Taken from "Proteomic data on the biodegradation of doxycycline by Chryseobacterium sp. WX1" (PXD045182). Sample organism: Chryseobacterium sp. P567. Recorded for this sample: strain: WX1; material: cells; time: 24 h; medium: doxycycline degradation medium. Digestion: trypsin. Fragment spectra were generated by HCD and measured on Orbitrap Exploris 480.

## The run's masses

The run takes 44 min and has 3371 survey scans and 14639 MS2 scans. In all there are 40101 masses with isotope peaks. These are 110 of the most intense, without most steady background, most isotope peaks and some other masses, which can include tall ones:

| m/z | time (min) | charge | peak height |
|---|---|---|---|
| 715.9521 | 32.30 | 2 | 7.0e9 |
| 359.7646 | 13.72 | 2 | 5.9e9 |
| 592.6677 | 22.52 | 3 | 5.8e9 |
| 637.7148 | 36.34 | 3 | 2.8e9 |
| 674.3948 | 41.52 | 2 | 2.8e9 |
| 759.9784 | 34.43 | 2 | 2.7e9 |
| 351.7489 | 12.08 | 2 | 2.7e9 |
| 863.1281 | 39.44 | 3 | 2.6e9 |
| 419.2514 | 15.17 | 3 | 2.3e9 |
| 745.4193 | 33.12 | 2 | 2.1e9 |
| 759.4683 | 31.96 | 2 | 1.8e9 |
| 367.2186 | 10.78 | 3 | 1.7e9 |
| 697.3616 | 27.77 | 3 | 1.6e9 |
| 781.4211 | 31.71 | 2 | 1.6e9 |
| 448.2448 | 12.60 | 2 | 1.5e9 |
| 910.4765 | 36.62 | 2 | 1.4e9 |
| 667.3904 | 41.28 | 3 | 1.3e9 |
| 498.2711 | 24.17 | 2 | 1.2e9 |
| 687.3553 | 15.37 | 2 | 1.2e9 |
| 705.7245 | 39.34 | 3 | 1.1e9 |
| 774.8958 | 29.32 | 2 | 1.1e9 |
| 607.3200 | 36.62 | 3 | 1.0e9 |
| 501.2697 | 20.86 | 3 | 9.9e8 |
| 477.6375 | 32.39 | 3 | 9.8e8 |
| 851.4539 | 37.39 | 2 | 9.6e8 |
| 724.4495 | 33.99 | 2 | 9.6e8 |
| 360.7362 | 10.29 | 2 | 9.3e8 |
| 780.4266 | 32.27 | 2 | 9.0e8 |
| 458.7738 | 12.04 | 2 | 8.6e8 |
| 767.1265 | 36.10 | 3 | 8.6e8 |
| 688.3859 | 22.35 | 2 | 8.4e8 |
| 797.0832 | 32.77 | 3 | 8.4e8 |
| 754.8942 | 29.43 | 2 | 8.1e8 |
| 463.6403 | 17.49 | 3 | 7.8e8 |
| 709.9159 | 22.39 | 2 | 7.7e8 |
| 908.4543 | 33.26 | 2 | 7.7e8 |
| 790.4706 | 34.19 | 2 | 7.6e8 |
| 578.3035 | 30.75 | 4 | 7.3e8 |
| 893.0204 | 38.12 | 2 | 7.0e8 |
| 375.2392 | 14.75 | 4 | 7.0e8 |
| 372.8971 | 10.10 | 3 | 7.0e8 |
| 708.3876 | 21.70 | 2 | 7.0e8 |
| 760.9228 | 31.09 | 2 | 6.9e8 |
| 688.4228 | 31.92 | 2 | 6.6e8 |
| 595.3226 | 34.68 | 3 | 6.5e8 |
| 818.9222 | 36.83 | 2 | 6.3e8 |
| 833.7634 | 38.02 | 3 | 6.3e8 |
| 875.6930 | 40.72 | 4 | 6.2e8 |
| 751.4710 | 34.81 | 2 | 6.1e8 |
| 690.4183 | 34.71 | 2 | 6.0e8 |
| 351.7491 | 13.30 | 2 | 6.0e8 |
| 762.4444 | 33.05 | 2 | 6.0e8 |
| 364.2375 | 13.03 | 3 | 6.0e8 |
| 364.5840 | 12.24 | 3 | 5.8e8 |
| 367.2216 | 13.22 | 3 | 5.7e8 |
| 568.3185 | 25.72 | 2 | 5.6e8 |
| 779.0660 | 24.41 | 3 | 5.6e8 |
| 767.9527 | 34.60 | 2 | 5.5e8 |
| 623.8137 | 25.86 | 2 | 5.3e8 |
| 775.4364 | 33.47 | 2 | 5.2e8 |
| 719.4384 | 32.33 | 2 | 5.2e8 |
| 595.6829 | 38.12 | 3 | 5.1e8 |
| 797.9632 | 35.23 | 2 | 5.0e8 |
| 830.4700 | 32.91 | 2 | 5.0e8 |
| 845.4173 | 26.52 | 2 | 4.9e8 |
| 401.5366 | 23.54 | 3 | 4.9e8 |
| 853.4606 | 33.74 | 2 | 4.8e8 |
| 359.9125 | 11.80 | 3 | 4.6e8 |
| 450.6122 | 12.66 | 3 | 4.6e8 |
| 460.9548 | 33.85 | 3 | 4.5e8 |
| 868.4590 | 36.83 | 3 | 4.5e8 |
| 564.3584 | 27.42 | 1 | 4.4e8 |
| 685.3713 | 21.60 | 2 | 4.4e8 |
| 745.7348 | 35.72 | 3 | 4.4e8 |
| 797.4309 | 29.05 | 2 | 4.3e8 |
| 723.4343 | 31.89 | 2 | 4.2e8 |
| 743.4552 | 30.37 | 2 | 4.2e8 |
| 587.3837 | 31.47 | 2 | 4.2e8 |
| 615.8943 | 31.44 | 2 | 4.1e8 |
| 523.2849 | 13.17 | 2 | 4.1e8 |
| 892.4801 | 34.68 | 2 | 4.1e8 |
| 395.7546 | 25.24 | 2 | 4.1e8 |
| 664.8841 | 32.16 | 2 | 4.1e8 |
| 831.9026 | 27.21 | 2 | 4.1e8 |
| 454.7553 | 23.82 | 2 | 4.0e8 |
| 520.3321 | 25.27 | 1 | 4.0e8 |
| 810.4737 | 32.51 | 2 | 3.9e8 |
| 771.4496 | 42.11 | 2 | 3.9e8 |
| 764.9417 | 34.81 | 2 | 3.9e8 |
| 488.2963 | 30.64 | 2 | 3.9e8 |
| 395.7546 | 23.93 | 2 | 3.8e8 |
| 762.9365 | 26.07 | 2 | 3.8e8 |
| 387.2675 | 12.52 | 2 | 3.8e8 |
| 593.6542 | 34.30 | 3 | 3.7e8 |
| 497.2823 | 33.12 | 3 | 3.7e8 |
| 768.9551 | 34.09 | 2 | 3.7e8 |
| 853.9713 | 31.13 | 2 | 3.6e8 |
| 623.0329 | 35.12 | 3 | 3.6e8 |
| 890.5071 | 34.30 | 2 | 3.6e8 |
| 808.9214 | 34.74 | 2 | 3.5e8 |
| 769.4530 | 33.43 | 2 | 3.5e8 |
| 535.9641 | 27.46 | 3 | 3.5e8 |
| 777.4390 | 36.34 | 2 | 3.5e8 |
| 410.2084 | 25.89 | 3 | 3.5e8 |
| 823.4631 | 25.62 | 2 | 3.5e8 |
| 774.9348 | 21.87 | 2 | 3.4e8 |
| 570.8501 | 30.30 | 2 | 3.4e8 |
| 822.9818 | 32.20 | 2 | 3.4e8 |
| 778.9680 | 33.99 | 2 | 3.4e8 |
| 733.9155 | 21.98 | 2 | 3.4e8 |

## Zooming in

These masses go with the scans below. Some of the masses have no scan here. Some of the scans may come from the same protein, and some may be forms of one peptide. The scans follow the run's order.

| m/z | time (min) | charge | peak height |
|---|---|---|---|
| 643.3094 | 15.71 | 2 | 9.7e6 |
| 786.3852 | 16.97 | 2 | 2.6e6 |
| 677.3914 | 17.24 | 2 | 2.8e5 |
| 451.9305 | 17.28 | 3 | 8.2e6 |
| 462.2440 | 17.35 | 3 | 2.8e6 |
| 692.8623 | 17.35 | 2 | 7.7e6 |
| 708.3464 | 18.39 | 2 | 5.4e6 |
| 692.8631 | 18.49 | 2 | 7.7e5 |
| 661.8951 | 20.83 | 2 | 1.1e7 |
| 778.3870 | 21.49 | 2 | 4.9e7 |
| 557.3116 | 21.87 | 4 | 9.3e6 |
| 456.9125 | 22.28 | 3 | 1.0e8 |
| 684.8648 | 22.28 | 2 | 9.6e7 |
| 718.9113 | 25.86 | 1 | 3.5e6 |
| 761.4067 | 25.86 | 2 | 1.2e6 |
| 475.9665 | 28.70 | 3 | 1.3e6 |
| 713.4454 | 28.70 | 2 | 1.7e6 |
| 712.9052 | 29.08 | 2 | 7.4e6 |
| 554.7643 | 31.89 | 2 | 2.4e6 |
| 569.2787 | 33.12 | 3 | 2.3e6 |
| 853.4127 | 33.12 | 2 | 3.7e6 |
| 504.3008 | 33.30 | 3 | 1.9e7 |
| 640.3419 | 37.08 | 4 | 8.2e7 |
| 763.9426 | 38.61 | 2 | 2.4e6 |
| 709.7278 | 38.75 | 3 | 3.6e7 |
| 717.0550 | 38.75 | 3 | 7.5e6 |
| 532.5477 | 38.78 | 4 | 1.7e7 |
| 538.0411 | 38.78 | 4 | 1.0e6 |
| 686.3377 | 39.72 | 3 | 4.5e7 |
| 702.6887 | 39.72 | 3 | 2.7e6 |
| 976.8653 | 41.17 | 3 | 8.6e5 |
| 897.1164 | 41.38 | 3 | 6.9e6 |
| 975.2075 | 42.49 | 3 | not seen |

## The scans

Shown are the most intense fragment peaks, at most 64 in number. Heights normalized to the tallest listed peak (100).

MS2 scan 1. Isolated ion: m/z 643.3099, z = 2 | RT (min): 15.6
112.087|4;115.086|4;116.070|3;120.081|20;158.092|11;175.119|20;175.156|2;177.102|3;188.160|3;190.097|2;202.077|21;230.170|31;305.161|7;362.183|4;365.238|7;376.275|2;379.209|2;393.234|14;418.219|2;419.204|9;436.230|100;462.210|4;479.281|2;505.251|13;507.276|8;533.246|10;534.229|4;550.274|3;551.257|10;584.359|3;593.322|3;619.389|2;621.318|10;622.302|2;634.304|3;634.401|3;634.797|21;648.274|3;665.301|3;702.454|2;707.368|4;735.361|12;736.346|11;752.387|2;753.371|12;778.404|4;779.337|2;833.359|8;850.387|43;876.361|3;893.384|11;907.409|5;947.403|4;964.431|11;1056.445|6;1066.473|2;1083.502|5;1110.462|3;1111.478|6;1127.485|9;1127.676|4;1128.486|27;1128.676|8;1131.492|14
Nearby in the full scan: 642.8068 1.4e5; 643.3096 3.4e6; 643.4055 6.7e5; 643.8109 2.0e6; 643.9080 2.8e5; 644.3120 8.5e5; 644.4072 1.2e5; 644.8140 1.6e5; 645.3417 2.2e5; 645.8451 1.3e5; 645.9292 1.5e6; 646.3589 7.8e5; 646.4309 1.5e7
Peaks accounted for: 175.119 [y1], 379.209 [y3], 436.230 [y4], 551.257 [y5], 665.301 [y6], 779.337 [y7], 893.384 [y8], 393.234 [b1], 507.276 [b2], 621.318 [b3], 735.361 [b4], 850.387 [b5], 907.409 [b6], 964.431 [b7], 158.092 [y1-NH3], 305.161 [y2-NH3], 362.183 [y3-NH3], 418.219 [y4-H2O], 419.204 [y4-NH3], 534.229 [y5-NH3], 648.274 [y6-NH3], 876.361 [y8-NH3], 833.359 [b5-NH3], 947.403 [b7-NH3], 365.238 [a1], 479.281 [a2], 593.322 [a3], 707.368 [a4], 634.304 [prec-H2O^2], 634.797 [prec-NH3^2], 112.087 [Imm-R-NH3], 120.081 [Imm-F], 230.170 [intact tag]
Suggested sequence: (tmt)-YNNNN(deam)GGFR
Confidence: 99%
Protein: Prolyl-tRNA synthetase (EU348_08325, A0A411DLE5, Chryseobacterium indologenes)

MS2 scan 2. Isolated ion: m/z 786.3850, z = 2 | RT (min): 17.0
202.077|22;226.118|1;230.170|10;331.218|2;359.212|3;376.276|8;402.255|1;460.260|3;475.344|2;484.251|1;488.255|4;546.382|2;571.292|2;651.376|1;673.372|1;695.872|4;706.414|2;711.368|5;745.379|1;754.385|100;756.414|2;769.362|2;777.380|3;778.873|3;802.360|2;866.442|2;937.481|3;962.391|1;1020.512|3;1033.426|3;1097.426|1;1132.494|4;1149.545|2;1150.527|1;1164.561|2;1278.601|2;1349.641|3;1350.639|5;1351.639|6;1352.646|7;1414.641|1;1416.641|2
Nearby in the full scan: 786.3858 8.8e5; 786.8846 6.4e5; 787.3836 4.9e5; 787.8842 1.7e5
Peaks accounted for: 376.276 [y1], 475.344 [y2], 546.382 [y3], 706.414 [y4], 866.442 [y5], 937.481 [y6], 359.212 [b1], 488.255 [b2], 1097.426 [b7], 1020.512 [y7-CH4SO], 571.292 [b3-CH4SO], 802.360 [b5-CH4SO], 962.391 [b6-CH4SO], 1033.426 [b7-CH4SO], 1132.494 [b8-CH4SO], 331.218 [a1], 460.260 [a2], 754.385 [prec-CH4SO^2], 777.380 [prec-H2O^2], 230.170 [intact tag]
Suggested sequence: (tmt)-EEM(ox)AC(cam)C(cam)AVK(tmt)
Confidence: 90%
Protein: Bifunctional purine biosynthesis protein PurH (purH, A0A411DM61, Chryseobacterium indologenes)

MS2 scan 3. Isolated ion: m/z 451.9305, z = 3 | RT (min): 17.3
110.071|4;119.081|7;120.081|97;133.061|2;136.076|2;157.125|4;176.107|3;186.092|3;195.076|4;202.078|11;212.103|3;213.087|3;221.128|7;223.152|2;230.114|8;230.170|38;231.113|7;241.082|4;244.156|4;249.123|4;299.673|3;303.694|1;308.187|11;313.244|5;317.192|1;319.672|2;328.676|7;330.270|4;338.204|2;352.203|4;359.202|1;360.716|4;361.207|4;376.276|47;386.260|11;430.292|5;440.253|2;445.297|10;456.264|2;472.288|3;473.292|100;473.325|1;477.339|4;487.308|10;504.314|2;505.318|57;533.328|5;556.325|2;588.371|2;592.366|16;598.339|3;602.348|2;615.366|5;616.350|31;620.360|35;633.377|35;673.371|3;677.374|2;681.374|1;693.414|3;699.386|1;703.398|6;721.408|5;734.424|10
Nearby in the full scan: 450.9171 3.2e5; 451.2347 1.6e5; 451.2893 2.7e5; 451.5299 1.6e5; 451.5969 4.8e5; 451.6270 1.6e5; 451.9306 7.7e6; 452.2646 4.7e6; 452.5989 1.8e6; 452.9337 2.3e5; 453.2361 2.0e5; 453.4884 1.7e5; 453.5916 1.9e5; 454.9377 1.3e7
Peaks accounted for: 376.276 [y1], 505.318 [y2], 633.377 [y3], 317.192 [y3^2], 734.424 [y4], 473.292 [b2], 620.360 [b3], 721.408 [b4], 361.207 [b4^2], 487.308 [y2-H2O], 244.156 [y2-H2O^2], 615.366 [y3-H2O], 616.350 [y3-NH3], 308.187 [y3-H2O^2], 359.202 [y4-NH3^2], 456.264 [b2-NH3], 602.348 [b3-H2O], 703.398 [b4-H2O], 352.203 [b4-H2O^2], 445.297 [a2], 592.366 [a3], 693.414 [a4], 212.103 [internal TQ-H2O], 221.128 [internal FT-CO], 230.114 [internal TQ], 231.113 [internal FT-H2O], 249.123 [internal FT], 120.081 [Imm-F], 230.170 [intact tag]
Suggested sequence: DK(tmt)FTQEK(tmt)
Confidence: 98%
Protein: DUF2807 domain-containing protein (EU348_13955, A0A411DPE8, Chryseobacterium indologenes)

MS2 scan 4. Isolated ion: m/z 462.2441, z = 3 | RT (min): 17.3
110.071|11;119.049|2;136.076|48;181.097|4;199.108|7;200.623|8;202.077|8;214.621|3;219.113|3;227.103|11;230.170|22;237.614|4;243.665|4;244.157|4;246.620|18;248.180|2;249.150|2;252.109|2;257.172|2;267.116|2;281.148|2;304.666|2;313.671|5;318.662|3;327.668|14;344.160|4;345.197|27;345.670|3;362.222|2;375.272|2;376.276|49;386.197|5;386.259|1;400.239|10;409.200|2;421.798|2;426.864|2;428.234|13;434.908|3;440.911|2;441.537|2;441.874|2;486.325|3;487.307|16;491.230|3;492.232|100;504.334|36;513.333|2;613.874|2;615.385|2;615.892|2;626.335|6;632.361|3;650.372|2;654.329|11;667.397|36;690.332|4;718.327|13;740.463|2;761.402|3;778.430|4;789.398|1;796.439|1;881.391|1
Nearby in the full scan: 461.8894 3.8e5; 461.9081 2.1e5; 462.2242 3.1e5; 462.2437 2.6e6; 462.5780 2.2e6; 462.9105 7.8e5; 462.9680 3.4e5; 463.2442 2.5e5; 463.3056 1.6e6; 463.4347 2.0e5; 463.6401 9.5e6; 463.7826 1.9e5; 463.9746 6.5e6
Peaks accounted for: 376.276 [y1], 504.334 [y2], 667.397 [y3], 796.439 [y4], 345.197 [b1], 492.232 [b2], 718.327 [b4], 881.391 [b5], 486.325 [y2-H2O], 487.307 [y2-NH3], 244.157 [y2-NH3^2], 650.372 [y3-NH3], 778.430 [y4-H2O], 428.234 [b2-CH4SO], 654.329 [b4-CH4SO], 690.332 [a4], 440.911 [prec-CH4SO^3], 199.108 [internal PE-CO], 227.103 [internal PE], 136.076 [Imm-Y], 230.170 [intact tag]
Suggested sequence: (tmt)-DM(ox)PEYQK(tmt)
Confidence: 99%
Protein: NADH-quinone oxidoreductase subunit B (nuoB, A0A0N0ZV60, Chryseobacterium indologenes)

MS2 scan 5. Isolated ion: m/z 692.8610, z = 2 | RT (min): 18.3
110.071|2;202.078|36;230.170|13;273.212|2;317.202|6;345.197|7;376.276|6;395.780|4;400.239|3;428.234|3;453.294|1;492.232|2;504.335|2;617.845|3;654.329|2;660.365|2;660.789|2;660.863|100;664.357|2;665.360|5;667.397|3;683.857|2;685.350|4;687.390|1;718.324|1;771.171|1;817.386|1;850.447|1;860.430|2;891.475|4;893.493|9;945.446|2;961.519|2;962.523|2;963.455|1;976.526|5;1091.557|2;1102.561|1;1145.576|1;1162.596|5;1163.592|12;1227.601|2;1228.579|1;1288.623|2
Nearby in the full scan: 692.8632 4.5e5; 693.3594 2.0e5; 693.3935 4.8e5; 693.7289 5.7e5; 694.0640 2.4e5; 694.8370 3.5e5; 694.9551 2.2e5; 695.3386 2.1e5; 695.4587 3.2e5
Same neutral mass as scan 4, in a different charge state. Recurring here: scan 4's b1, b2, b4, y1, y2 and y3.
Peaks accounted for: 376.276 [y1], 504.335 [y2], 667.397 [y3], 893.493 [y5], 345.197 [b1], 492.232 [b2], 718.324 [b4], 976.526 [y6-CH4SO], 428.234 [b2-CH4SO], 654.329 [b4-CH4SO], 945.446 [b6-CH4SO], 317.202 [a1], 660.863 [prec-CH4SO^2], 683.857 [prec-H2O^2], 230.170 [intact tag]
Suggested sequence: (tmt)-DM(ox)PEYQK(tmt)
Confidence: 90%
Protein: NADH-quinone oxidoreductase subunit B (nuoB, A0A0N0ZV60, Chryseobacterium indologenes)

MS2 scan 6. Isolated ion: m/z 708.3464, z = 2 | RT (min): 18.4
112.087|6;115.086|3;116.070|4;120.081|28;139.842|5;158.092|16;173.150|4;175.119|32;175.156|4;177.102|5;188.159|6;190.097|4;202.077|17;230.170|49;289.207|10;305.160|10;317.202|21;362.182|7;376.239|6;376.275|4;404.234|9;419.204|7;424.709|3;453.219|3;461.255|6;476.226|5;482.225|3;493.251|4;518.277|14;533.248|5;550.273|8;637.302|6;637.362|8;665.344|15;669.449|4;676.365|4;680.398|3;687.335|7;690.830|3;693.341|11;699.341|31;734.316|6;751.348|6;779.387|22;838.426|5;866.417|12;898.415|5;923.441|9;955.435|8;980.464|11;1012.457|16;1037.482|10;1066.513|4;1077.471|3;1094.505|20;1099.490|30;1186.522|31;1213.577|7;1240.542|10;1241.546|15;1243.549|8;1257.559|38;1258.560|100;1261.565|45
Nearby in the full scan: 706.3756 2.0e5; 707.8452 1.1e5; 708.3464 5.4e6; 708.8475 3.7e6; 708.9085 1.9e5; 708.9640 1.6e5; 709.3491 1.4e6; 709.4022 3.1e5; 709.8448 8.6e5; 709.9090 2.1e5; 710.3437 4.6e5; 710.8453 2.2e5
Peaks accounted for: 175.119 [y1], 493.251 [y5], 550.273 [y6], 637.302 [y7], 751.348 [y8], 898.415 [y9], 955.435 [y10], 1012.457 [y11], 1099.490 [y12], 317.202 [b1], 404.234 [b2], 461.255 [b3], 518.277 [b4], 665.344 [b5], 779.387 [b6], 866.417 [b7], 923.441 [b8], 980.464 [b9], 1037.482 [b10], 1094.505 [b11], 158.092 [y1-NH3], 305.160 [y2-NH3], 362.182 [y3-NH3], 419.204 [y4-NH3], 476.226 [y5-NH3], 533.248 [y6-NH3], 734.316 [y8-NH3], 1077.471 [b11-NH3], 289.207 [a1], 376.239 [a2], 838.426 [a7], 1066.513 [a11], 699.341 [prec-H2O^2], 112.087 [Imm-R-NH3], 120.081 [Imm-F], 230.170 [intact tag]
Suggested sequence: (tmt)-SSGGFNSGGGGFR
Confidence: 99%
Protein: Prolyl-tRNA synthetase (EU348_08325, A0A411DLE5, Chryseobacterium indologenes)

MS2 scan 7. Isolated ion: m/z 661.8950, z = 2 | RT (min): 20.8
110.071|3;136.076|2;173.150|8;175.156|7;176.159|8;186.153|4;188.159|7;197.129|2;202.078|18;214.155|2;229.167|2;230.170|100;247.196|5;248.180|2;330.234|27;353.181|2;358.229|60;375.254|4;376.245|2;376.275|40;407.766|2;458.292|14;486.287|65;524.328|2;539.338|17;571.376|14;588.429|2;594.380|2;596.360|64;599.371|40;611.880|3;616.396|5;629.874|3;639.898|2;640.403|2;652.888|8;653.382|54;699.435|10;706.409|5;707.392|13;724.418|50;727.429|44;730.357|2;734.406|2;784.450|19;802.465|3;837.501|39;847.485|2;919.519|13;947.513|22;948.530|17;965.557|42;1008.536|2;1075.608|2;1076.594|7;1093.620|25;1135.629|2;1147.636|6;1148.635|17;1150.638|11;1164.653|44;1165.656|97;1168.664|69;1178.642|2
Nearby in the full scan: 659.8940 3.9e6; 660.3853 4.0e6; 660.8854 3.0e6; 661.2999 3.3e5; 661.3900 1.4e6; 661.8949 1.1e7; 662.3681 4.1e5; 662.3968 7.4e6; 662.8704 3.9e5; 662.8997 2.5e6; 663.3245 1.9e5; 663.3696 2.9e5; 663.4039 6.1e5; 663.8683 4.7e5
Peaks accounted for: 376.275 [y1], 539.338 [y2], 596.360 [y3], 724.418 [y4], 837.501 [y5], 965.557 [y6], 358.229 [b1], 486.287 [b2], 599.371 [b3], 727.429 [b4], 784.450 [b5], 947.513 [b6], 706.409 [y4-H2O], 707.392 [y4-NH3], 948.530 [y6-NH3], 330.234 [a1], 458.292 [a2], 571.376 [a3], 699.435 [a4], 919.519 [a6], 652.888 [prec-H2O^2], 653.382 [prec-NH3^2], 136.076 [Imm-Y], 230.170 [intact tag]
Suggested sequence: (tmt)-QQLQGYK(tmt)
Confidence: 99%
Protein: TonB-dependent receptor plug domain-containing protein (EU348_09900, A0A411DM89, Chryseobacterium indologenes)

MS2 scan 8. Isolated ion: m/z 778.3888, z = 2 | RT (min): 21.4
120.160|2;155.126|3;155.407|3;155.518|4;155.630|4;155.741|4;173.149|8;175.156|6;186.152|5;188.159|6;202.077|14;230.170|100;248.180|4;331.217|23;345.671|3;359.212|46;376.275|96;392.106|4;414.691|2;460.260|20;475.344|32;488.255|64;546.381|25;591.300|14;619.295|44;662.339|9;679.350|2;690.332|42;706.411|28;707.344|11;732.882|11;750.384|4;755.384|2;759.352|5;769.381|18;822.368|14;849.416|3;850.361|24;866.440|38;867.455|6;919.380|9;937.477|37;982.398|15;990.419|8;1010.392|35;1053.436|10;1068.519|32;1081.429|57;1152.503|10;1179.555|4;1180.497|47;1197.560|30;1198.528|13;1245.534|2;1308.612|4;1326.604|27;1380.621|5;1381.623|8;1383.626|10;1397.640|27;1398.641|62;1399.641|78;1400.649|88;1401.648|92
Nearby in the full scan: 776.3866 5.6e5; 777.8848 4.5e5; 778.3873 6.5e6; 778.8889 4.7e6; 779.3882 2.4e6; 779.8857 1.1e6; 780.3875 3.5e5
Against scan 2, this peptide measures about 15.99 Da lighter. Shared peaks include scan 2's b1, b2, y1, y2, y3, y4, y5 and y6. Moved by the same mass: that scan's b7 to 1081.429.
Peaks accounted for: 376.275 [y1], 475.344 [y2], 546.381 [y3], 706.411 [y4], 866.440 [y5], 937.477 [y6], 1068.519 [y7], 1197.560 [y8], 359.212 [b1], 488.255 [b2], 619.295 [b3], 690.332 [b4], 850.361 [b5], 1010.392 [b6], 1081.429 [b7], 1180.497 [b8], 849.416 [y5-NH3], 1179.555 [y8-H2O], 331.217 [a1], 460.260 [a2], 591.300 [a3], 662.339 [a4], 822.368 [a5], 982.398 [a6], 1053.436 [a7], 1152.503 [a8], 769.381 [prec-H2O^2], 392.106 [internal AC(cam)C(cam)], 230.170 [intact tag]
Suggested sequence: (tmt)-EEMAC(cam)C(cam)AVK(tmt)
Confidence: 99%
Protein: Bifunctional purine biosynthesis protein PurH (purH, A0A411DM61, Chryseobacterium indologenes)

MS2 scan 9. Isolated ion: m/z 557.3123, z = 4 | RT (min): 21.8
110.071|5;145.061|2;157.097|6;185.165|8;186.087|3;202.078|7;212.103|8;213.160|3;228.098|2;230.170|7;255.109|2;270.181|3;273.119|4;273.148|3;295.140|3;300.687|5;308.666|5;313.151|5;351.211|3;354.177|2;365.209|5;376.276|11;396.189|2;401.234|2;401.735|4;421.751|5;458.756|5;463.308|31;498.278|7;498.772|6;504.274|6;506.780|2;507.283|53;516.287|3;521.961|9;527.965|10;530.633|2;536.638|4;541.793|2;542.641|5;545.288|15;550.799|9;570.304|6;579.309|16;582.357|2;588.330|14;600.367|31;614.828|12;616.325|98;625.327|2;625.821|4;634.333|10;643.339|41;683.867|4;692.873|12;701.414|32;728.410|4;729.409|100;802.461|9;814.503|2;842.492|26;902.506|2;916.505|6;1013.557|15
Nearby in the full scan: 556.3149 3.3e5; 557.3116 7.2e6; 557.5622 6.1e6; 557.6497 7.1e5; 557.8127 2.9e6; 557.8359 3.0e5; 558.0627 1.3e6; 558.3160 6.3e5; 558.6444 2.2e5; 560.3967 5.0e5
Peaks accounted for: 376.276 [y1], 463.308 [y2], 600.367 [y3], 300.687 [y3^2], 701.414 [y4], 351.211 [y4^2], 802.461 [y5], 401.735 [y5^2], 916.505 [y6], 458.756 [y6^2], 1013.557 [y7], 507.283 [y7^2], 550.799 [y8^2], 579.309 [y9^2], 614.828 [y10^2], 643.339 [y11^2], 692.873 [y12^2], 401.234 [b2], 545.288 [b4], 616.325 [b5], 729.409 [b6], 842.492 [b7], 582.357 [y3-H2O], 498.278 [y7-H2O^2], 498.772 [y7-NH3^2], 541.793 [y8-H2O^2], 570.304 [y9-H2O^2], 634.333 [y11-H2O^2], 683.867 [y12-H2O^2], 588.330 [a5], 814.503 [a7], 145.061 [internal SG], 157.097 [internal VG], 185.165 [internal IV-CO], 186.087 [internal GAG], 212.103 [internal PN], 213.160 [internal IV], 270.181 [internal IVG], 273.119 [internal GAGS], 295.140 [internal PNT-H2O], 313.151 [internal PNT], 110.071 [Imm-H], 230.170 [intact tag]
Suggested sequence: (tmt)-GNSGAIIVGAGSPNTTHSK(tmt)
Confidence: 99%
Protein: T9SS type A sorting domain-containing protein (EU348_20180, A0A411DSR9, Chryseobacterium indologenes)

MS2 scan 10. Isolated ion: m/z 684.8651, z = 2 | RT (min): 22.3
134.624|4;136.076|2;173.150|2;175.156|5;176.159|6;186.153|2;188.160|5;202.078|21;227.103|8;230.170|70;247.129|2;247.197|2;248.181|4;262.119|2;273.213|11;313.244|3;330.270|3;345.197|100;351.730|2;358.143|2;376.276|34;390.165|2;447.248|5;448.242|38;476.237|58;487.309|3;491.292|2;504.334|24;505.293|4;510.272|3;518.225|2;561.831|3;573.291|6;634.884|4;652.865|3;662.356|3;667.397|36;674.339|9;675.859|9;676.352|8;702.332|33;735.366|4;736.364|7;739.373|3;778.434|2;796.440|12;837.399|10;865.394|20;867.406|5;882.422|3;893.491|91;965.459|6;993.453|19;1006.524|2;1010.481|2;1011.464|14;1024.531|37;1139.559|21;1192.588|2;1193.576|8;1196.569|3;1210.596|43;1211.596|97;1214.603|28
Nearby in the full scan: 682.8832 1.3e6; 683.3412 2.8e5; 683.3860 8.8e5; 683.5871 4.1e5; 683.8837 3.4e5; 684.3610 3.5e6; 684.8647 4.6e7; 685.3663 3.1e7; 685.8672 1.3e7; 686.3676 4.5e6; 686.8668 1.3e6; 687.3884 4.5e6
Compared with scan 5, the neutral mass is about 15.99 Da lighter. Recurring here: that scan's b1, y1, y2, y3 and y5. Shifted by that mass: that scan's b2 to 476.237, b4 to 702.332.
Peaks accounted for: 376.276 [y1], 504.334 [y2], 667.397 [y3], 796.440 [y4], 893.491 [y5], 447.248 [y5^2], 1024.531 [y6], 345.197 [b1], 476.237 [b2], 573.291 [b3], 702.332 [b4], 865.394 [b5], 993.453 [b6], 487.309 [y2-NH3], 778.434 [y4-H2O], 1006.524 [y6-H2O], 448.242 [a2], 674.339 [a4], 837.399 [a5], 965.459 [a6], 675.859 [prec-H2O^2], 676.352 [prec-NH3^2], 227.103 [internal PE], 358.143 [internal MPE], 390.165 [internal PEY], 518.225 [internal PEYQ], 136.076 [Imm-Y], 230.170 [intact tag]
Suggested sequence: (tmt)-DMPEYQK(tmt)
Confidence: 99%
Protein: NADH-quinone oxidoreductase subunit B (nuoB, A0A0N0ZV60, Chryseobacterium indologenes)

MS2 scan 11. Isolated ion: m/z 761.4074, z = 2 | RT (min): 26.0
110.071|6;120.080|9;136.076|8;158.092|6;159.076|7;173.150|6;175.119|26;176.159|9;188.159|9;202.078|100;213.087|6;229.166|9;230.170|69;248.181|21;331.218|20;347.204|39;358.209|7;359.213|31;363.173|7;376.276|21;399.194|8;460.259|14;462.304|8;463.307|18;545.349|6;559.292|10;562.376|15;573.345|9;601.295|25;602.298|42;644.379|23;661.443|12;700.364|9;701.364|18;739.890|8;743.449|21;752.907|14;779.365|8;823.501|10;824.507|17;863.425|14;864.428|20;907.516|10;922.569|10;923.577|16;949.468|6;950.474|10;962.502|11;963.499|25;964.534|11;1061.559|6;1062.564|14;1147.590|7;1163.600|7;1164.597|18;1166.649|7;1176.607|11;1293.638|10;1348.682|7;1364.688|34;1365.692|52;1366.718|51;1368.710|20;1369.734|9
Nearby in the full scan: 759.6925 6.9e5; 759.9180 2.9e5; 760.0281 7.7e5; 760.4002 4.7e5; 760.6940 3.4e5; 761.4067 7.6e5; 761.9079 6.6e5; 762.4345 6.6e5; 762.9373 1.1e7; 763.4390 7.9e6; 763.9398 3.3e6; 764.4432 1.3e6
Peaks accounted for: 175.119 [y1], 347.204 [y3], 559.292 [y5], 779.365 [y7], 949.468 [y9], 1062.564 [y10], 1163.600 [y11], 359.213 [b1], 460.259 [b2], 573.345 [b3], 644.379 [b4], 743.449 [b5], 158.092 [y1-NH3], 331.218 [a1], 545.349 [a3], 136.076 [Imm-Y], 230.170 [intact tag]
Suggested sequence: (tmt)-ETLAVYGPDATR
Confidence: 99%
Protein: Isoleucine--tRNA ligase (ileS, A0A411DNW4, Chryseobacterium indologenes)

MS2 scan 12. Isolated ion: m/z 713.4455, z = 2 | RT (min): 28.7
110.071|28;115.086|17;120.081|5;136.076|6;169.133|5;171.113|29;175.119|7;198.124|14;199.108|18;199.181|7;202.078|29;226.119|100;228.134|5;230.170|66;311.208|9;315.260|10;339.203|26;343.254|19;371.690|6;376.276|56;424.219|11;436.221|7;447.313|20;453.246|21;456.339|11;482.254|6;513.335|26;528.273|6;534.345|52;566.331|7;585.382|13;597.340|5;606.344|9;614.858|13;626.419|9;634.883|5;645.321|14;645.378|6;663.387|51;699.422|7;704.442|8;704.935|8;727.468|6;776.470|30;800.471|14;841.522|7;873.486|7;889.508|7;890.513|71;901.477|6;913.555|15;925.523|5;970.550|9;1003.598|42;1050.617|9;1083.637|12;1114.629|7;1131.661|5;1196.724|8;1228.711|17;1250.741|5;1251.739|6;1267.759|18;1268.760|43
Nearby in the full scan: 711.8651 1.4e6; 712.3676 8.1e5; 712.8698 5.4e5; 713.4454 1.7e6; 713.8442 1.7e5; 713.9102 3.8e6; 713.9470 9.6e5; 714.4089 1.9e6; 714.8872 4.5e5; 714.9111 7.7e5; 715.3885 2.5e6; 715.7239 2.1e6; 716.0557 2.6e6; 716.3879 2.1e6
Peaks accounted for: 376.276 [y1], 513.335 [y2], 626.419 [y3], 727.468 [y4], 970.550 [y6], 1083.637 [y7], 343.254 [b1], 456.339 [b2], 585.382 [b3], 699.422 [b4], 800.471 [b5], 913.555 [b6], 1050.617 [b7], 315.260 [a1], 704.442 [prec-H2O^2], 704.935 [prec-NH3^2], 110.071 [Imm-H], 230.170 [intact tag]
Suggested sequence: (tmt)-LLENTLHK(tmt)
Confidence: 99%
Protein: Lipid A biosynthesis acyltransferase (EG352_04455, A0AAD0YTG3, Chryseobacterium indologenes)

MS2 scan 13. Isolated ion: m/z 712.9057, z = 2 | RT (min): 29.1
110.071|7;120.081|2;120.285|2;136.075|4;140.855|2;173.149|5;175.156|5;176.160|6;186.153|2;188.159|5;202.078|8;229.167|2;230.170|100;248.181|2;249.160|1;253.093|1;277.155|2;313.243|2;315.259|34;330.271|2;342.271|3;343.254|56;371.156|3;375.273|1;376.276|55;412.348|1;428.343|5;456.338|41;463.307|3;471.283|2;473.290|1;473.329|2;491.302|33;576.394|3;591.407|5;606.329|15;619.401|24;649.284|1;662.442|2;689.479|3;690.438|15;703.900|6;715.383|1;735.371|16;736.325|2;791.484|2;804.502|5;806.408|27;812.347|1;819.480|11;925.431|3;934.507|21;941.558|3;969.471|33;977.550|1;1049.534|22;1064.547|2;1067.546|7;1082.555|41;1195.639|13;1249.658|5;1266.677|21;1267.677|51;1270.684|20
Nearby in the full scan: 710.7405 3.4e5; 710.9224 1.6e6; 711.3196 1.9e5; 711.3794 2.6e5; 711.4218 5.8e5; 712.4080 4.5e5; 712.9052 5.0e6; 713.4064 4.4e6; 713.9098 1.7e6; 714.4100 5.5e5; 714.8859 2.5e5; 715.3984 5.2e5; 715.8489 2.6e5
Peaks accounted for: 376.276 [y1], 491.302 [y2], 606.329 [y3], 735.371 [y4], 806.408 [y5], 969.471 [y6], 1082.555 [y7], 343.254 [b1], 456.338 [b2], 619.401 [b3], 690.438 [b4], 819.480 [b5], 934.507 [b6], 1049.534 [b7], 473.290 [y2-H2O], 1064.547 [y7-H2O], 315.259 [a1], 428.343 [a2], 591.407 [a3], 662.442 [a4], 791.484 [a5], 703.900 [prec-H2O^2], 249.160 [internal LY-CO], 277.155 [internal LY], 136.075 [Imm-Y], 230.170 [intact tag]
Suggested sequence: (tmt)-ILYAEDDK(tmt)
Confidence: 99%
Protein: Response regulator transcription factor (EU348_19900, A0A411DSG4, Chryseobacterium indologenes)

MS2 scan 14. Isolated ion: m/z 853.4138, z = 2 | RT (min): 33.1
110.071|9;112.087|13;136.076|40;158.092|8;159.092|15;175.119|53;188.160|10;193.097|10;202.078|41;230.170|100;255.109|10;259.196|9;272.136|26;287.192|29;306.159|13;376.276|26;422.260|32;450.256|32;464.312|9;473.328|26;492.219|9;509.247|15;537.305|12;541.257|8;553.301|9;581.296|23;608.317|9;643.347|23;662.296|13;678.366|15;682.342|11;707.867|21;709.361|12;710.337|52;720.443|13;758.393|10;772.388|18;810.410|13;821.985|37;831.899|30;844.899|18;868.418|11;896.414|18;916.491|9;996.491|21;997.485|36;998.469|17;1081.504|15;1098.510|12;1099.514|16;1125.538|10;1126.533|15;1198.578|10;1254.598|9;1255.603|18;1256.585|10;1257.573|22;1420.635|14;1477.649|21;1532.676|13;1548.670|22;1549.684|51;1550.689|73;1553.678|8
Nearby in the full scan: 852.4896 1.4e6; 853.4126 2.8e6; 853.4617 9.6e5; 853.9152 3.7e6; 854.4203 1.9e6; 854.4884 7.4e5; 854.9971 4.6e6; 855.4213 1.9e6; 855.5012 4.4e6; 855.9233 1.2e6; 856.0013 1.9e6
Peaks accounted for: 175.119 [y1], 509.247 [y4], 608.317 [y5], 709.361 [y6], 810.410 [y7], 996.491 [y8], 1125.538 [y9], 1256.585 [y10], 287.192 [b1], 450.256 [b2], 581.296 [b3], 710.337 [b4], 896.414 [b5], 1098.510 [b7], 1254.598 [b9], 158.092 [y1-NH3], 272.136 [y2-NH3], 492.219 [y4-NH3], 259.196 [a1], 422.260 [a2], 553.301 [a3], 682.342 [a4], 868.418 [a5], 844.899 [prec-NH3^2], 112.087 [Imm-R-NH3], 136.076 [Imm-Y], 159.092 [Imm-W], 230.170 [intact tag], 1099.514 [b7 isotope]
Suggested sequence: (tmt)-GYMEWTTVGYNR
Confidence: 99%
Protein: T9SS type A sorting domain-containing protein (EU348_20180, A0A411DSR9, Chryseobacterium indologenes)

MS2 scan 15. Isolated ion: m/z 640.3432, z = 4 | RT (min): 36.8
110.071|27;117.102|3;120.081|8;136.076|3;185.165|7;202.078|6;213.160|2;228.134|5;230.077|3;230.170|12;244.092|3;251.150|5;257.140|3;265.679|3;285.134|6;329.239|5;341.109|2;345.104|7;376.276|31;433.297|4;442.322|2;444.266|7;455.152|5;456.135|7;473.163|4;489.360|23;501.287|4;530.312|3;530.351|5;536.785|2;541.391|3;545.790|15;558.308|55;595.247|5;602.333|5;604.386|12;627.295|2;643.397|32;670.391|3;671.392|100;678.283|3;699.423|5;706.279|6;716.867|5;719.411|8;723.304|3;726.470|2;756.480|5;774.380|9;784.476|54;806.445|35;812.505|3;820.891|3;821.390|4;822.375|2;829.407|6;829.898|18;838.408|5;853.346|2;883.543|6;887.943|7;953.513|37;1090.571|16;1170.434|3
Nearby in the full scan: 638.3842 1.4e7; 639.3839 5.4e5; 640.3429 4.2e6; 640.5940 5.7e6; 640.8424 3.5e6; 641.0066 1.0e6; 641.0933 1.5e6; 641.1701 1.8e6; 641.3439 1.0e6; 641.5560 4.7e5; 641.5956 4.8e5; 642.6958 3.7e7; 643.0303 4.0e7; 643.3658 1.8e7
Peaks accounted for: 376.276 [y1], 489.360 [y2], 604.386 [y3], 719.411 [y4], 806.445 [y5], 953.513 [y6], 1090.571 [y7], 545.790 [y7^2], 602.333 [y8^2], 716.867 [y10^2], 774.380 [y11^2], 838.408 [y12^2], 887.943 [y13^2], 329.239 [b1], 444.266 [b2], 501.287 [b3], 558.308 [b4], 671.392 [b5], 784.476 [b6], 883.543 [b7], 536.785 [y7-H2O^2], 829.407 [y12-H2O^2], 829.898 [y12-NH3^2], 530.312 [a4], 643.397 [a5], 756.480 [a6], 185.165 [internal LV-CO], 213.160 [internal LV], 228.134 [internal VQ], 230.077 [internal DN], 244.092 [internal QD], 251.150 [internal LH], 257.140 [internal HF-CO], 285.134 [internal HF], 345.104 [internal DND], 473.163 [internal QDND], 110.071 [Imm-H], 120.081 [Imm-F], 230.170 [intact tag]
Suggested sequence: (tmt)-VDGGILVQDNDLHFSDDIK(tmt)
Confidence: 99%
Protein: Bifunctional purine biosynthesis protein PurH (purH, A0A411DM61, Chryseobacterium indologenes)

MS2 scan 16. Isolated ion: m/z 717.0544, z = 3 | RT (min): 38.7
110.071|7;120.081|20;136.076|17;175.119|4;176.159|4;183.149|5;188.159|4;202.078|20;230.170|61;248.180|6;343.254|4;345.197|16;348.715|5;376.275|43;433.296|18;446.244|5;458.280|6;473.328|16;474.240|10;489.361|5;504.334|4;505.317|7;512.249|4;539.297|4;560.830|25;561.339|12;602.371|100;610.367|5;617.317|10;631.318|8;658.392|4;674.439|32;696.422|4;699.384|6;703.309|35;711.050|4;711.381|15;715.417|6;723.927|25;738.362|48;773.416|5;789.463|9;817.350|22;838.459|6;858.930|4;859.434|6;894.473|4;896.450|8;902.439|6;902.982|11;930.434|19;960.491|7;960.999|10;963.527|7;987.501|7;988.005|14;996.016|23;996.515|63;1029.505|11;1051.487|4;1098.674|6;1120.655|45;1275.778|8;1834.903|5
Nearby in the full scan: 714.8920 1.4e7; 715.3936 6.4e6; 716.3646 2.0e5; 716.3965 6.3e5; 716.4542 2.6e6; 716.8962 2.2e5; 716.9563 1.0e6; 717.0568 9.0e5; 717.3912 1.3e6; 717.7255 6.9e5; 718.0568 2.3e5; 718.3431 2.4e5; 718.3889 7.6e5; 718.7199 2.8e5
Peaks accounted for: 376.275 [y1], 433.296 [y2], 674.439 [y4], 1120.655 [y8], 560.830 [y8^2], 610.367 [y9^2], 723.927 [y11^2], 838.459 [y13^2], 902.982 [y14^2], 345.197 [b1], 474.240 [b2], 703.309 [b4], 817.350 [b5], 930.434 [b6], 1029.505 [b7], 658.392 [y10-NH3^2], 715.417 [y11-NH3^2], 894.473 [y14-NH3^2], 446.244 [a2], 902.439 [a6], 711.050 [prec-H2O^3], 711.381 [prec-NH3^3], 230.170 [intact tag]
Suggested sequence: (tmt)-DENDNLVPLVDLQGK(tmt) with a sodium ion in place of a proton (+21.982 Da); the site is not settled
Confidence: 90%
Protein: Isoleucine--tRNA ligase (ileS, A0A411DNW4, Chryseobacterium indologenes)

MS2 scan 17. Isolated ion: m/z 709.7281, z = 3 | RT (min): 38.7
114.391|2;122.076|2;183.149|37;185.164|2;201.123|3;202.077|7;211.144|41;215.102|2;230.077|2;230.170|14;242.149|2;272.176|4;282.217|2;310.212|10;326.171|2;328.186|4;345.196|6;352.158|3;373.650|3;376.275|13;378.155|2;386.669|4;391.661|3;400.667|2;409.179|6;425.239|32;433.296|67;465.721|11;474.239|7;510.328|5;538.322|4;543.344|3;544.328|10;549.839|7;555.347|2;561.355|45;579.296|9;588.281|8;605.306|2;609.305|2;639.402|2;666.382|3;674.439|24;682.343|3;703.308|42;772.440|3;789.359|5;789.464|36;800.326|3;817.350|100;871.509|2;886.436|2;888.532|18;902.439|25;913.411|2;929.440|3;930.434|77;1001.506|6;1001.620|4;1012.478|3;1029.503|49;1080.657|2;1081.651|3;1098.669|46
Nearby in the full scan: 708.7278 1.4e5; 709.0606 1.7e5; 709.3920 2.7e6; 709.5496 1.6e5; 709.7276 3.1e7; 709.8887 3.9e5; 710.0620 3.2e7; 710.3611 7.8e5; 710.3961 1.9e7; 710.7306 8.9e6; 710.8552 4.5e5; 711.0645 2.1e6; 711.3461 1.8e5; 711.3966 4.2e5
Compared with scan 16, this peptide measures about 21.98 Da lighter. Shared peaks include scan 16's b2, b4, b5, b6, b7, y1, y2 and y4. Shifted by that mass, divided by the ion's charge: scan 16's y8 to 1098.669, y8^2 to 549.839.
Peaks accounted for: 376.275 [y1], 433.296 [y2], 561.355 [y3], 674.439 [y4], 789.464 [y5], 888.532 [y6], 1001.620 [y7], 1098.669 [y8], 549.839 [y8^2], 345.196 [b1], 474.239 [b2], 588.281 [b3], 703.308 [b4], 817.350 [b5], 930.434 [b6], 1029.503 [b7], 543.344 [y3-H2O], 544.328 [y3-NH3], 772.440 [y5-NH3], 871.509 [y6-NH3], 1080.657 [y8-H2O], 1081.651 [y8-NH3], 800.326 [b5-NH3], 913.411 [b6-NH3], 1012.478 [b7-NH3], 789.359 [a5], 902.439 [a6], 1001.506 [a7], 183.149 [internal PL-CO], 211.144 [internal PL], 215.102 [internal VD], 230.077 [internal ND], 242.149 [internal LQ], 310.212 [internal LVP], 328.186 [internal LVD], 425.239 [internal PLVD], 538.322 [internal PLVDL], 666.382 [internal PLVDLQ], 230.170 [intact tag]
Suggested sequence: (tmt)-DENDNLVPLVDLQGK(tmt)
Confidence: 99%
Protein: Isoleucine--tRNA ligase (ileS, A0A411DNW4, Chryseobacterium indologenes)

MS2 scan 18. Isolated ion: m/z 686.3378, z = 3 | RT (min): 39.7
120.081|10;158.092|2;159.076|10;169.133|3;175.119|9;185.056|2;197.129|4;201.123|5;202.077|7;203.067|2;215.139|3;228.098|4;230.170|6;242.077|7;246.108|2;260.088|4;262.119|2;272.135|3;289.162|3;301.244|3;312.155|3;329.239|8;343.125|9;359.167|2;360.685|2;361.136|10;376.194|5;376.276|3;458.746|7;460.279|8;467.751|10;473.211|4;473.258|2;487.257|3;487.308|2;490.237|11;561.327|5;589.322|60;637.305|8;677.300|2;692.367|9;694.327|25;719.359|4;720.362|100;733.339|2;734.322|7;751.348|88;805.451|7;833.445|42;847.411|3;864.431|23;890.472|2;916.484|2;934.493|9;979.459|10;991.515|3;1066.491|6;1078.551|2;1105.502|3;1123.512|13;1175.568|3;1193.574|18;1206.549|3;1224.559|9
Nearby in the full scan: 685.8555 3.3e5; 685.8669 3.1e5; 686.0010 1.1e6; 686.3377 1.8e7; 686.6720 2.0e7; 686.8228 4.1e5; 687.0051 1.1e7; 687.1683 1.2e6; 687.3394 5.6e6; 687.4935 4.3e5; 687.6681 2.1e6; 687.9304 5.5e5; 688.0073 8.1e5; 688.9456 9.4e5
Peaks accounted for: 175.119 [y1], 289.162 [y2], 376.194 [y3], 490.237 [y4], 637.305 [y5], 694.327 [y6], 751.348 [y7], 864.431 [y8], 979.459 [y9], 1066.491 [y10], 1123.512 [y11], 934.493 [b6], 991.515 [b7], 1078.551 [b8], 1193.574 [b9], 158.092 [y1-NH3], 272.135 [y2-NH3], 359.167 [y3-NH3], 473.211 [y4-NH3], 677.300 [y6-NH3], 733.339 [y7-H2O], 734.322 [y7-NH3], 847.411 [y8-NH3], 1105.502 [y11-H2O], 916.484 [b6-H2O], 1175.568 [b9-H2O], 185.056 [internal SD-H2O], 201.123 [internal IS], 203.067 [internal SD], 242.077 [internal GSD-H2O], 260.088 [internal GSD], 262.119 [internal FN], 120.081 [Imm-F], 230.170 [intact tag]
Suggested sequence: (tmt)-IMEMISGSDLGGFNSNR
Confidence: 90%

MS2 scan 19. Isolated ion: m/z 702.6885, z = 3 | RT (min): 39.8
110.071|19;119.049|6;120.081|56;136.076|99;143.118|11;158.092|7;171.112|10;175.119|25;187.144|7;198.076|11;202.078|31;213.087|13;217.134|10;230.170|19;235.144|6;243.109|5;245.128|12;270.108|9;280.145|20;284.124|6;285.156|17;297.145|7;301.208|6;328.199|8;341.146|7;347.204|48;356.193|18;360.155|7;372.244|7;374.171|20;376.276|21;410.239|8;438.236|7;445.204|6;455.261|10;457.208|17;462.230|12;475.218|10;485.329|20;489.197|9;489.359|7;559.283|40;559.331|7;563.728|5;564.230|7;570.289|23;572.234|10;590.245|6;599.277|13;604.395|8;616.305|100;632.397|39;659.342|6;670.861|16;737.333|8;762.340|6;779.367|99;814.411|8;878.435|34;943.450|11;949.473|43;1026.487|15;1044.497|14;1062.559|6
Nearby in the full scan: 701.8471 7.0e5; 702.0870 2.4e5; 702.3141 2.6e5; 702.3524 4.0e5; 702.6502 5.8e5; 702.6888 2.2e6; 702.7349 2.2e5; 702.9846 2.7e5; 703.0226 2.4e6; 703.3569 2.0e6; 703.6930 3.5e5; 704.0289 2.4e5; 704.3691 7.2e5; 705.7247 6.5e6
Compared with scan 11, the neutral mass is about 584.24 Da heavier. The peaks in common include scan 11's y1, y3, y5, y7, y9 and y10. Shifted by that mass: that scan's b1 to 943.450 (b9 here), b2 to 1044.497 (b10 here).
Peaks accounted for: 175.119 [y1], 347.204 [y3], 462.230 [y4], 559.283 [y5], 280.145 [y5^2], 616.305 [y6], 779.367 [y7], 878.435 [y8], 949.473 [y9], 1062.559 [y10], 171.112 [b2], 285.156 [b3], 356.193 [b4], 455.261 [b5], 570.289 [b6], 814.411 [b8], 943.450 [b9], 1044.497 [b10], 158.092 [y1-NH3], 445.204 [y4-NH3], 599.277 [y6-NH3], 762.340 [y7-NH3], 438.236 [b5-NH3], 1026.487 [b10-H2O], 143.118 [a2], 328.199 [a4], 213.087 [internal DP], 217.134 [internal PF-CO], 243.109 [internal GNA], 245.128 [internal PF], 270.108 [internal GPD], 284.124 [internal PDA], 341.146 [internal GPDA], 360.155 [internal DPF], 374.171 [internal PFE], 475.218 [internal PFET], 489.197 [internal DPFE], 659.342 [internal PFETLA], 120.081 [Imm-F], 136.076 [Imm-Y]
Suggested sequence: LGNAVDPFETLAVYGPDATR
Confidence: 99%
Protein: Isoleucine--tRNA ligase (ileS, A0A411DNW4, Chryseobacterium indologenes)

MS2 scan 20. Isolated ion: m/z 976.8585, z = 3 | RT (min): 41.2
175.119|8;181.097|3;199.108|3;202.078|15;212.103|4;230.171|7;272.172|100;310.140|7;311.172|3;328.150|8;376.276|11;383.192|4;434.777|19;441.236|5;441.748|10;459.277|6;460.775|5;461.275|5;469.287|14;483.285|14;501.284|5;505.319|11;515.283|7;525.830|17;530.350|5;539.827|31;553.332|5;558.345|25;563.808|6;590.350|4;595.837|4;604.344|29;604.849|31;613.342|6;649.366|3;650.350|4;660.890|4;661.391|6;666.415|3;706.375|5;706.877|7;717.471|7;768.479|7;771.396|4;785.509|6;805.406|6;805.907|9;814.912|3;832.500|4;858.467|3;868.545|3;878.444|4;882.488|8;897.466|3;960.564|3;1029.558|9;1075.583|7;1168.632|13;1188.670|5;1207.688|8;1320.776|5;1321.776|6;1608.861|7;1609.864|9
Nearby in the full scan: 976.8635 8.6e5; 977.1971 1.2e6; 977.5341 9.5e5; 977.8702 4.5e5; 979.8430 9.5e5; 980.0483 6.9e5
Peaks accounted for: 376.276 [y1], 505.319 [y2], 717.471 [y4], 832.500 [y5], 960.564 [y6], 1075.583 [y7], 1188.670 [y8], 553.332 [b3], 666.415 [b4], 882.488 [b6], 441.748 [b6^2], 1029.558 [b7], 515.283 [b7^2], 563.808 [b8^2], 613.342 [b9^2], 706.375 [b11^2], 805.406 [b13-H2O^2], 383.192 [internal PVAD], 230.171 [intact tag], 706.877 [b11^2 isotope], 805.907 [b13-H2O^2 isotope]
Suggested sequence: (tmt)-SVHLTDFPVADESLIDQDLVEK(tmt)
Confidence: 99%
Protein: Isoleucine--tRNA ligase (ileS, A0A411DNW4, Chryseobacterium indologenes)

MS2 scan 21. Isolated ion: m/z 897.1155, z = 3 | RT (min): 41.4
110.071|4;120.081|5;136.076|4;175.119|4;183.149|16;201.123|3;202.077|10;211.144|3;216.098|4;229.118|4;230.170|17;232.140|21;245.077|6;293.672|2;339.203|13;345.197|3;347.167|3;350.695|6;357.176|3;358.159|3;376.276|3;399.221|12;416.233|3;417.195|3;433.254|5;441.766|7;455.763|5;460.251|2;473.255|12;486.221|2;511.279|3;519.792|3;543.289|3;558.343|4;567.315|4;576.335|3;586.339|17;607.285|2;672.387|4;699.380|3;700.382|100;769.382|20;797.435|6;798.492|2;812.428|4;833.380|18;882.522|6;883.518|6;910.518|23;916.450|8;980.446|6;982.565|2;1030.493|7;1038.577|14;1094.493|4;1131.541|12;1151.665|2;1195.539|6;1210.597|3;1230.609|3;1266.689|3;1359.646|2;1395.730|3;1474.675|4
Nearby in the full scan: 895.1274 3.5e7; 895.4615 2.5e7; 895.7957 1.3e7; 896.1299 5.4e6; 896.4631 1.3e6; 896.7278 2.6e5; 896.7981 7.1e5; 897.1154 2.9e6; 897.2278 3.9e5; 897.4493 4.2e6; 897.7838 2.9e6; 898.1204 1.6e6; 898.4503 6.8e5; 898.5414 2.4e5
Peaks accounted for: 175.119 [y1], 232.140 [y2], 347.167 [y3], 460.251 [y4], 607.285 [y5], 833.380 [y7], 417.195 [y7^2], 980.446 [y8], 1094.493 [y9], 1195.539 [y10], 345.197 [b1], 416.233 [b2], 473.255 [b3], 586.339 [b4], 700.382 [b5], 797.435 [b6], 910.518 [b7], 1038.577 [b8], 1151.665 [b9], 1266.689 [b10], 1395.730 [b11], 543.289 [y5-CH4SO], 769.382 [y7-CH4SO], 916.450 [y8-CH4SO], 1030.493 [y9-CH4SO], 1131.541 [y10-CH4SO], 1230.609 [y11-CH4SO], 1359.646 [y12-CH4SO], 1474.675 [y13-CH4SO], 558.343 [a4], 672.387 [a5], 882.522 [a7], 183.149 [internal PI-CO], 201.123 [internal VT], 211.144 [internal PI], 216.098 [internal TN], 229.118 [internal ID], 245.077 [internal DE], 339.203 [internal PIQ], 357.176 [internal QID], 358.159 [internal IDE], 486.221 [internal QIDE], 567.315 [internal PIQID], 120.081 [Imm-F], 230.170 [intact tag]
Suggested sequence: (tmt)-DAGLNPIQIDEVTNFPEM(ox)LDGR
Confidence: 99%
Protein: Bifunctional purine biosynthesis protein PurH (purH, A0A411DM61, Chryseobacterium indologenes)

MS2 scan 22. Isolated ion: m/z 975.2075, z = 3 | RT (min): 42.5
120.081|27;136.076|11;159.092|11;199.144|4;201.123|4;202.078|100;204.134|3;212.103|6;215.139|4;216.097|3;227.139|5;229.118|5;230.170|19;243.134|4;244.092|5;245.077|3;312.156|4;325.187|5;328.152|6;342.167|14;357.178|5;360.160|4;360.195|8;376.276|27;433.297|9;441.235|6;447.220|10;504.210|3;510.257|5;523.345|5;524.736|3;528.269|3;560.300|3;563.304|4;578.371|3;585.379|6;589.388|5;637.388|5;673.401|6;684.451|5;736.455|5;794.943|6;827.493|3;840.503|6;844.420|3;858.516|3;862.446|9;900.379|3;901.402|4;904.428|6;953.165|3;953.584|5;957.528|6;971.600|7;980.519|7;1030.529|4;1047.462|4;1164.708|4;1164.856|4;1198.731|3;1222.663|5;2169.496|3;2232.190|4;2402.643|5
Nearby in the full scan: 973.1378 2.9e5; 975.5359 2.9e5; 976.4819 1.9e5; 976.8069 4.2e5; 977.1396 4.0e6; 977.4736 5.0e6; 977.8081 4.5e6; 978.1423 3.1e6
Peaks accounted for: 376.276 [y1], 523.345 [y2], 637.388 [y3], 736.455 [y4], 980.519 [y6], 1222.663 [y8], 585.379 [b3], 684.451 [b4], 858.516 [b6], 971.600 [b7], 1198.731 [b9], 840.503 [b6-H2O], 953.584 [b7-H2O], 357.178 [internal NEI], 120.081 [Imm-F], 230.170 [intact tag]
Suggested sequence: (tmt)-IEIVSSLLNFNEIEIDEVNFK(tmt)
Confidence: 99%
Protein: Isoleucine--tRNA ligase (ileS, A0A411DNW4, Chryseobacterium indologenes)

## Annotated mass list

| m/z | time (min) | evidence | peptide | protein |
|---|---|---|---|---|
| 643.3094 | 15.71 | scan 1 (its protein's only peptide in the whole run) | (tmt)-YNNNN(deam)GGFR | Prolyl-tRNA synthetase (A0A411DLE5) (rests on one peptide) |
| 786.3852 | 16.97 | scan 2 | (tmt)-EEM(ox)AC(cam)C(cam)AVK(tmt) | purH |
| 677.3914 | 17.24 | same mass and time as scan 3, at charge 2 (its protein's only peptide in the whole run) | DK(tmt)FTQEK(tmt) | DUF2807 domain-containing protein (A0A411DPE8) (rests on one peptide) |
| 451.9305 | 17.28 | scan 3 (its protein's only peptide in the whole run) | DK(tmt)FTQEK(tmt) | DUF2807 domain-containing protein (A0A411DPE8) (rests on one peptide) |
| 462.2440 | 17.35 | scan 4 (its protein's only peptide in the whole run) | (tmt)-DM(ox)PEYQK(tmt) | nuoB (rests on one peptide) |
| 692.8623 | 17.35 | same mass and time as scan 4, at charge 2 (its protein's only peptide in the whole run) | (tmt)-DM(ox)PEYQK(tmt) | nuoB (rests on one peptide) |
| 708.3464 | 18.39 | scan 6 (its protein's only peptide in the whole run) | (tmt)-SSGGFNSGGGGFR | Prolyl-tRNA synthetase (A0A411DLE5) (rests on one peptide) |
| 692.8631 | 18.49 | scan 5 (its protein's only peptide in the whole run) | (tmt)-DM(ox)PEYQK(tmt) | nuoB (rests on one peptide) |
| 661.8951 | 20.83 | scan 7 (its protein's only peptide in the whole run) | (tmt)-QQLQGYK(tmt) | TonB-dependent receptor plug domain-containing protein (A0A411DM89) (rests on one peptide) |
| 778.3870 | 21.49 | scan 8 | (tmt)-EEMAC(cam)C(cam)AVK(tmt) | purH |
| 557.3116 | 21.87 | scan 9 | (tmt)-GNSGAIIVGAGSPNTTHSK(tmt) | T9SS type A sorting domain-containing protein (A0A411DSR9) |
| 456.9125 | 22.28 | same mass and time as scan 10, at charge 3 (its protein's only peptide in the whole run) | (tmt)-DMPEYQK(tmt) | nuoB (rests on one peptide) |
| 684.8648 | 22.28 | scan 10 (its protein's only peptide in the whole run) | (tmt)-DMPEYQK(tmt) | nuoB (rests on one peptide) |
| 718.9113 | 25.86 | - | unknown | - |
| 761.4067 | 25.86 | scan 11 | (tmt)-ETLAVYGPDATR | ileS |
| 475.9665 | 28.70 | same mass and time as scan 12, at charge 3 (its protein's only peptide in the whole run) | (tmt)-LLENTLHK(tmt) | Lipid A biosynthesis acyltransferase (A0AAD0YTG3) (rests on one peptide) |
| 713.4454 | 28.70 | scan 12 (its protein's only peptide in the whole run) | (tmt)-LLENTLHK(tmt) | Lipid A biosynthesis acyltransferase (A0AAD0YTG3) (rests on one peptide) |
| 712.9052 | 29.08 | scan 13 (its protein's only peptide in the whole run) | (tmt)-ILYAEDDK(tmt) | Response regulator transcription factor (A0A411DSG4) (rests on one peptide) |
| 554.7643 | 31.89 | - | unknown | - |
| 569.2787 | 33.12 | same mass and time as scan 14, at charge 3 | (tmt)-GYMEWTTVGYNR | T9SS type A sorting domain-containing protein (A0A411DSR9) |
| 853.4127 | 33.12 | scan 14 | (tmt)-GYMEWTTVGYNR | T9SS type A sorting domain-containing protein (A0A411DSR9) |
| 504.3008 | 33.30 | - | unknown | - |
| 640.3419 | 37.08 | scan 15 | (tmt)-VDGGILVQDNDLHFSDDIK(tmt) | purH |
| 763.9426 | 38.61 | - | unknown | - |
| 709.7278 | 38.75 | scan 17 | (tmt)-DENDNLVPLVDLQGK(tmt) | ileS |
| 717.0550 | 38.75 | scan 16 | (tmt)-DENDNLVPLVDLQGK(tmt) + a sodium ion in place of a proton (+21.982 Da) (site open) | ileS |
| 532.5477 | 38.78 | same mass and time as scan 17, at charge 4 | (tmt)-DENDNLVPLVDLQGK(tmt) | ileS |
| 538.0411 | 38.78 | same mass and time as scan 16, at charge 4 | (tmt)-DENDNLVPLVDLQGK(tmt), carrying a sodium ion in place of a proton (+21.982 Da) at an undetermined site | ileS |
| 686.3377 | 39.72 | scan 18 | (tmt)-IMEMISGSDLGGFNSNR | - |
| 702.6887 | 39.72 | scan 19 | LGNAVDPFETLAVYGPDATR | ileS |
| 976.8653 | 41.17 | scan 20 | (tmt)-SVHLTDFPVADESLIDQDLVEK(tmt) | ileS |
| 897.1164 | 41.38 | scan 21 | (tmt)-DAGLNPIQIDEVTNFPEM(ox)LDGR | purH |
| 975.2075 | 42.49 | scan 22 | (tmt)-IEIVSSLLNFNEIEIDEVNFK(tmt) | ileS |

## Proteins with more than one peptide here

- Scans 1 and 6: 2 peptides of Prolyl-tRNA synthetase (EU348_08325, A0A411DLE5, Chryseobacterium indologenes). These scans cover residues 317-325 and 334-346 of its 366 residues.
- Scans 2, 8, 15 and 21: 3 peptides of Bifunctional purine biosynthesis protein PurH (purH, A0A411DM61, Chryseobacterium indologenes). These scans cover residues 42-63, 262-270 and 362-380 of its 505 residues.
- Scans 9 and 14: 2 peptides of T9SS type A sorting domain-containing protein (EU348_20180, A0A411DSR9, Chryseobacterium indologenes). These scans cover residues 251-262 and 338-356 of its 552 residues.
- Scans 11, 16, 17, 19, 20 and 22: 5 peptides of Isoleucine--tRNA ligase (ileS, A0A411DNW4, Chryseobacterium indologenes). These scans cover residues 385-399, 688-707, 871-892 and 1105-1125 of its 1131 residues.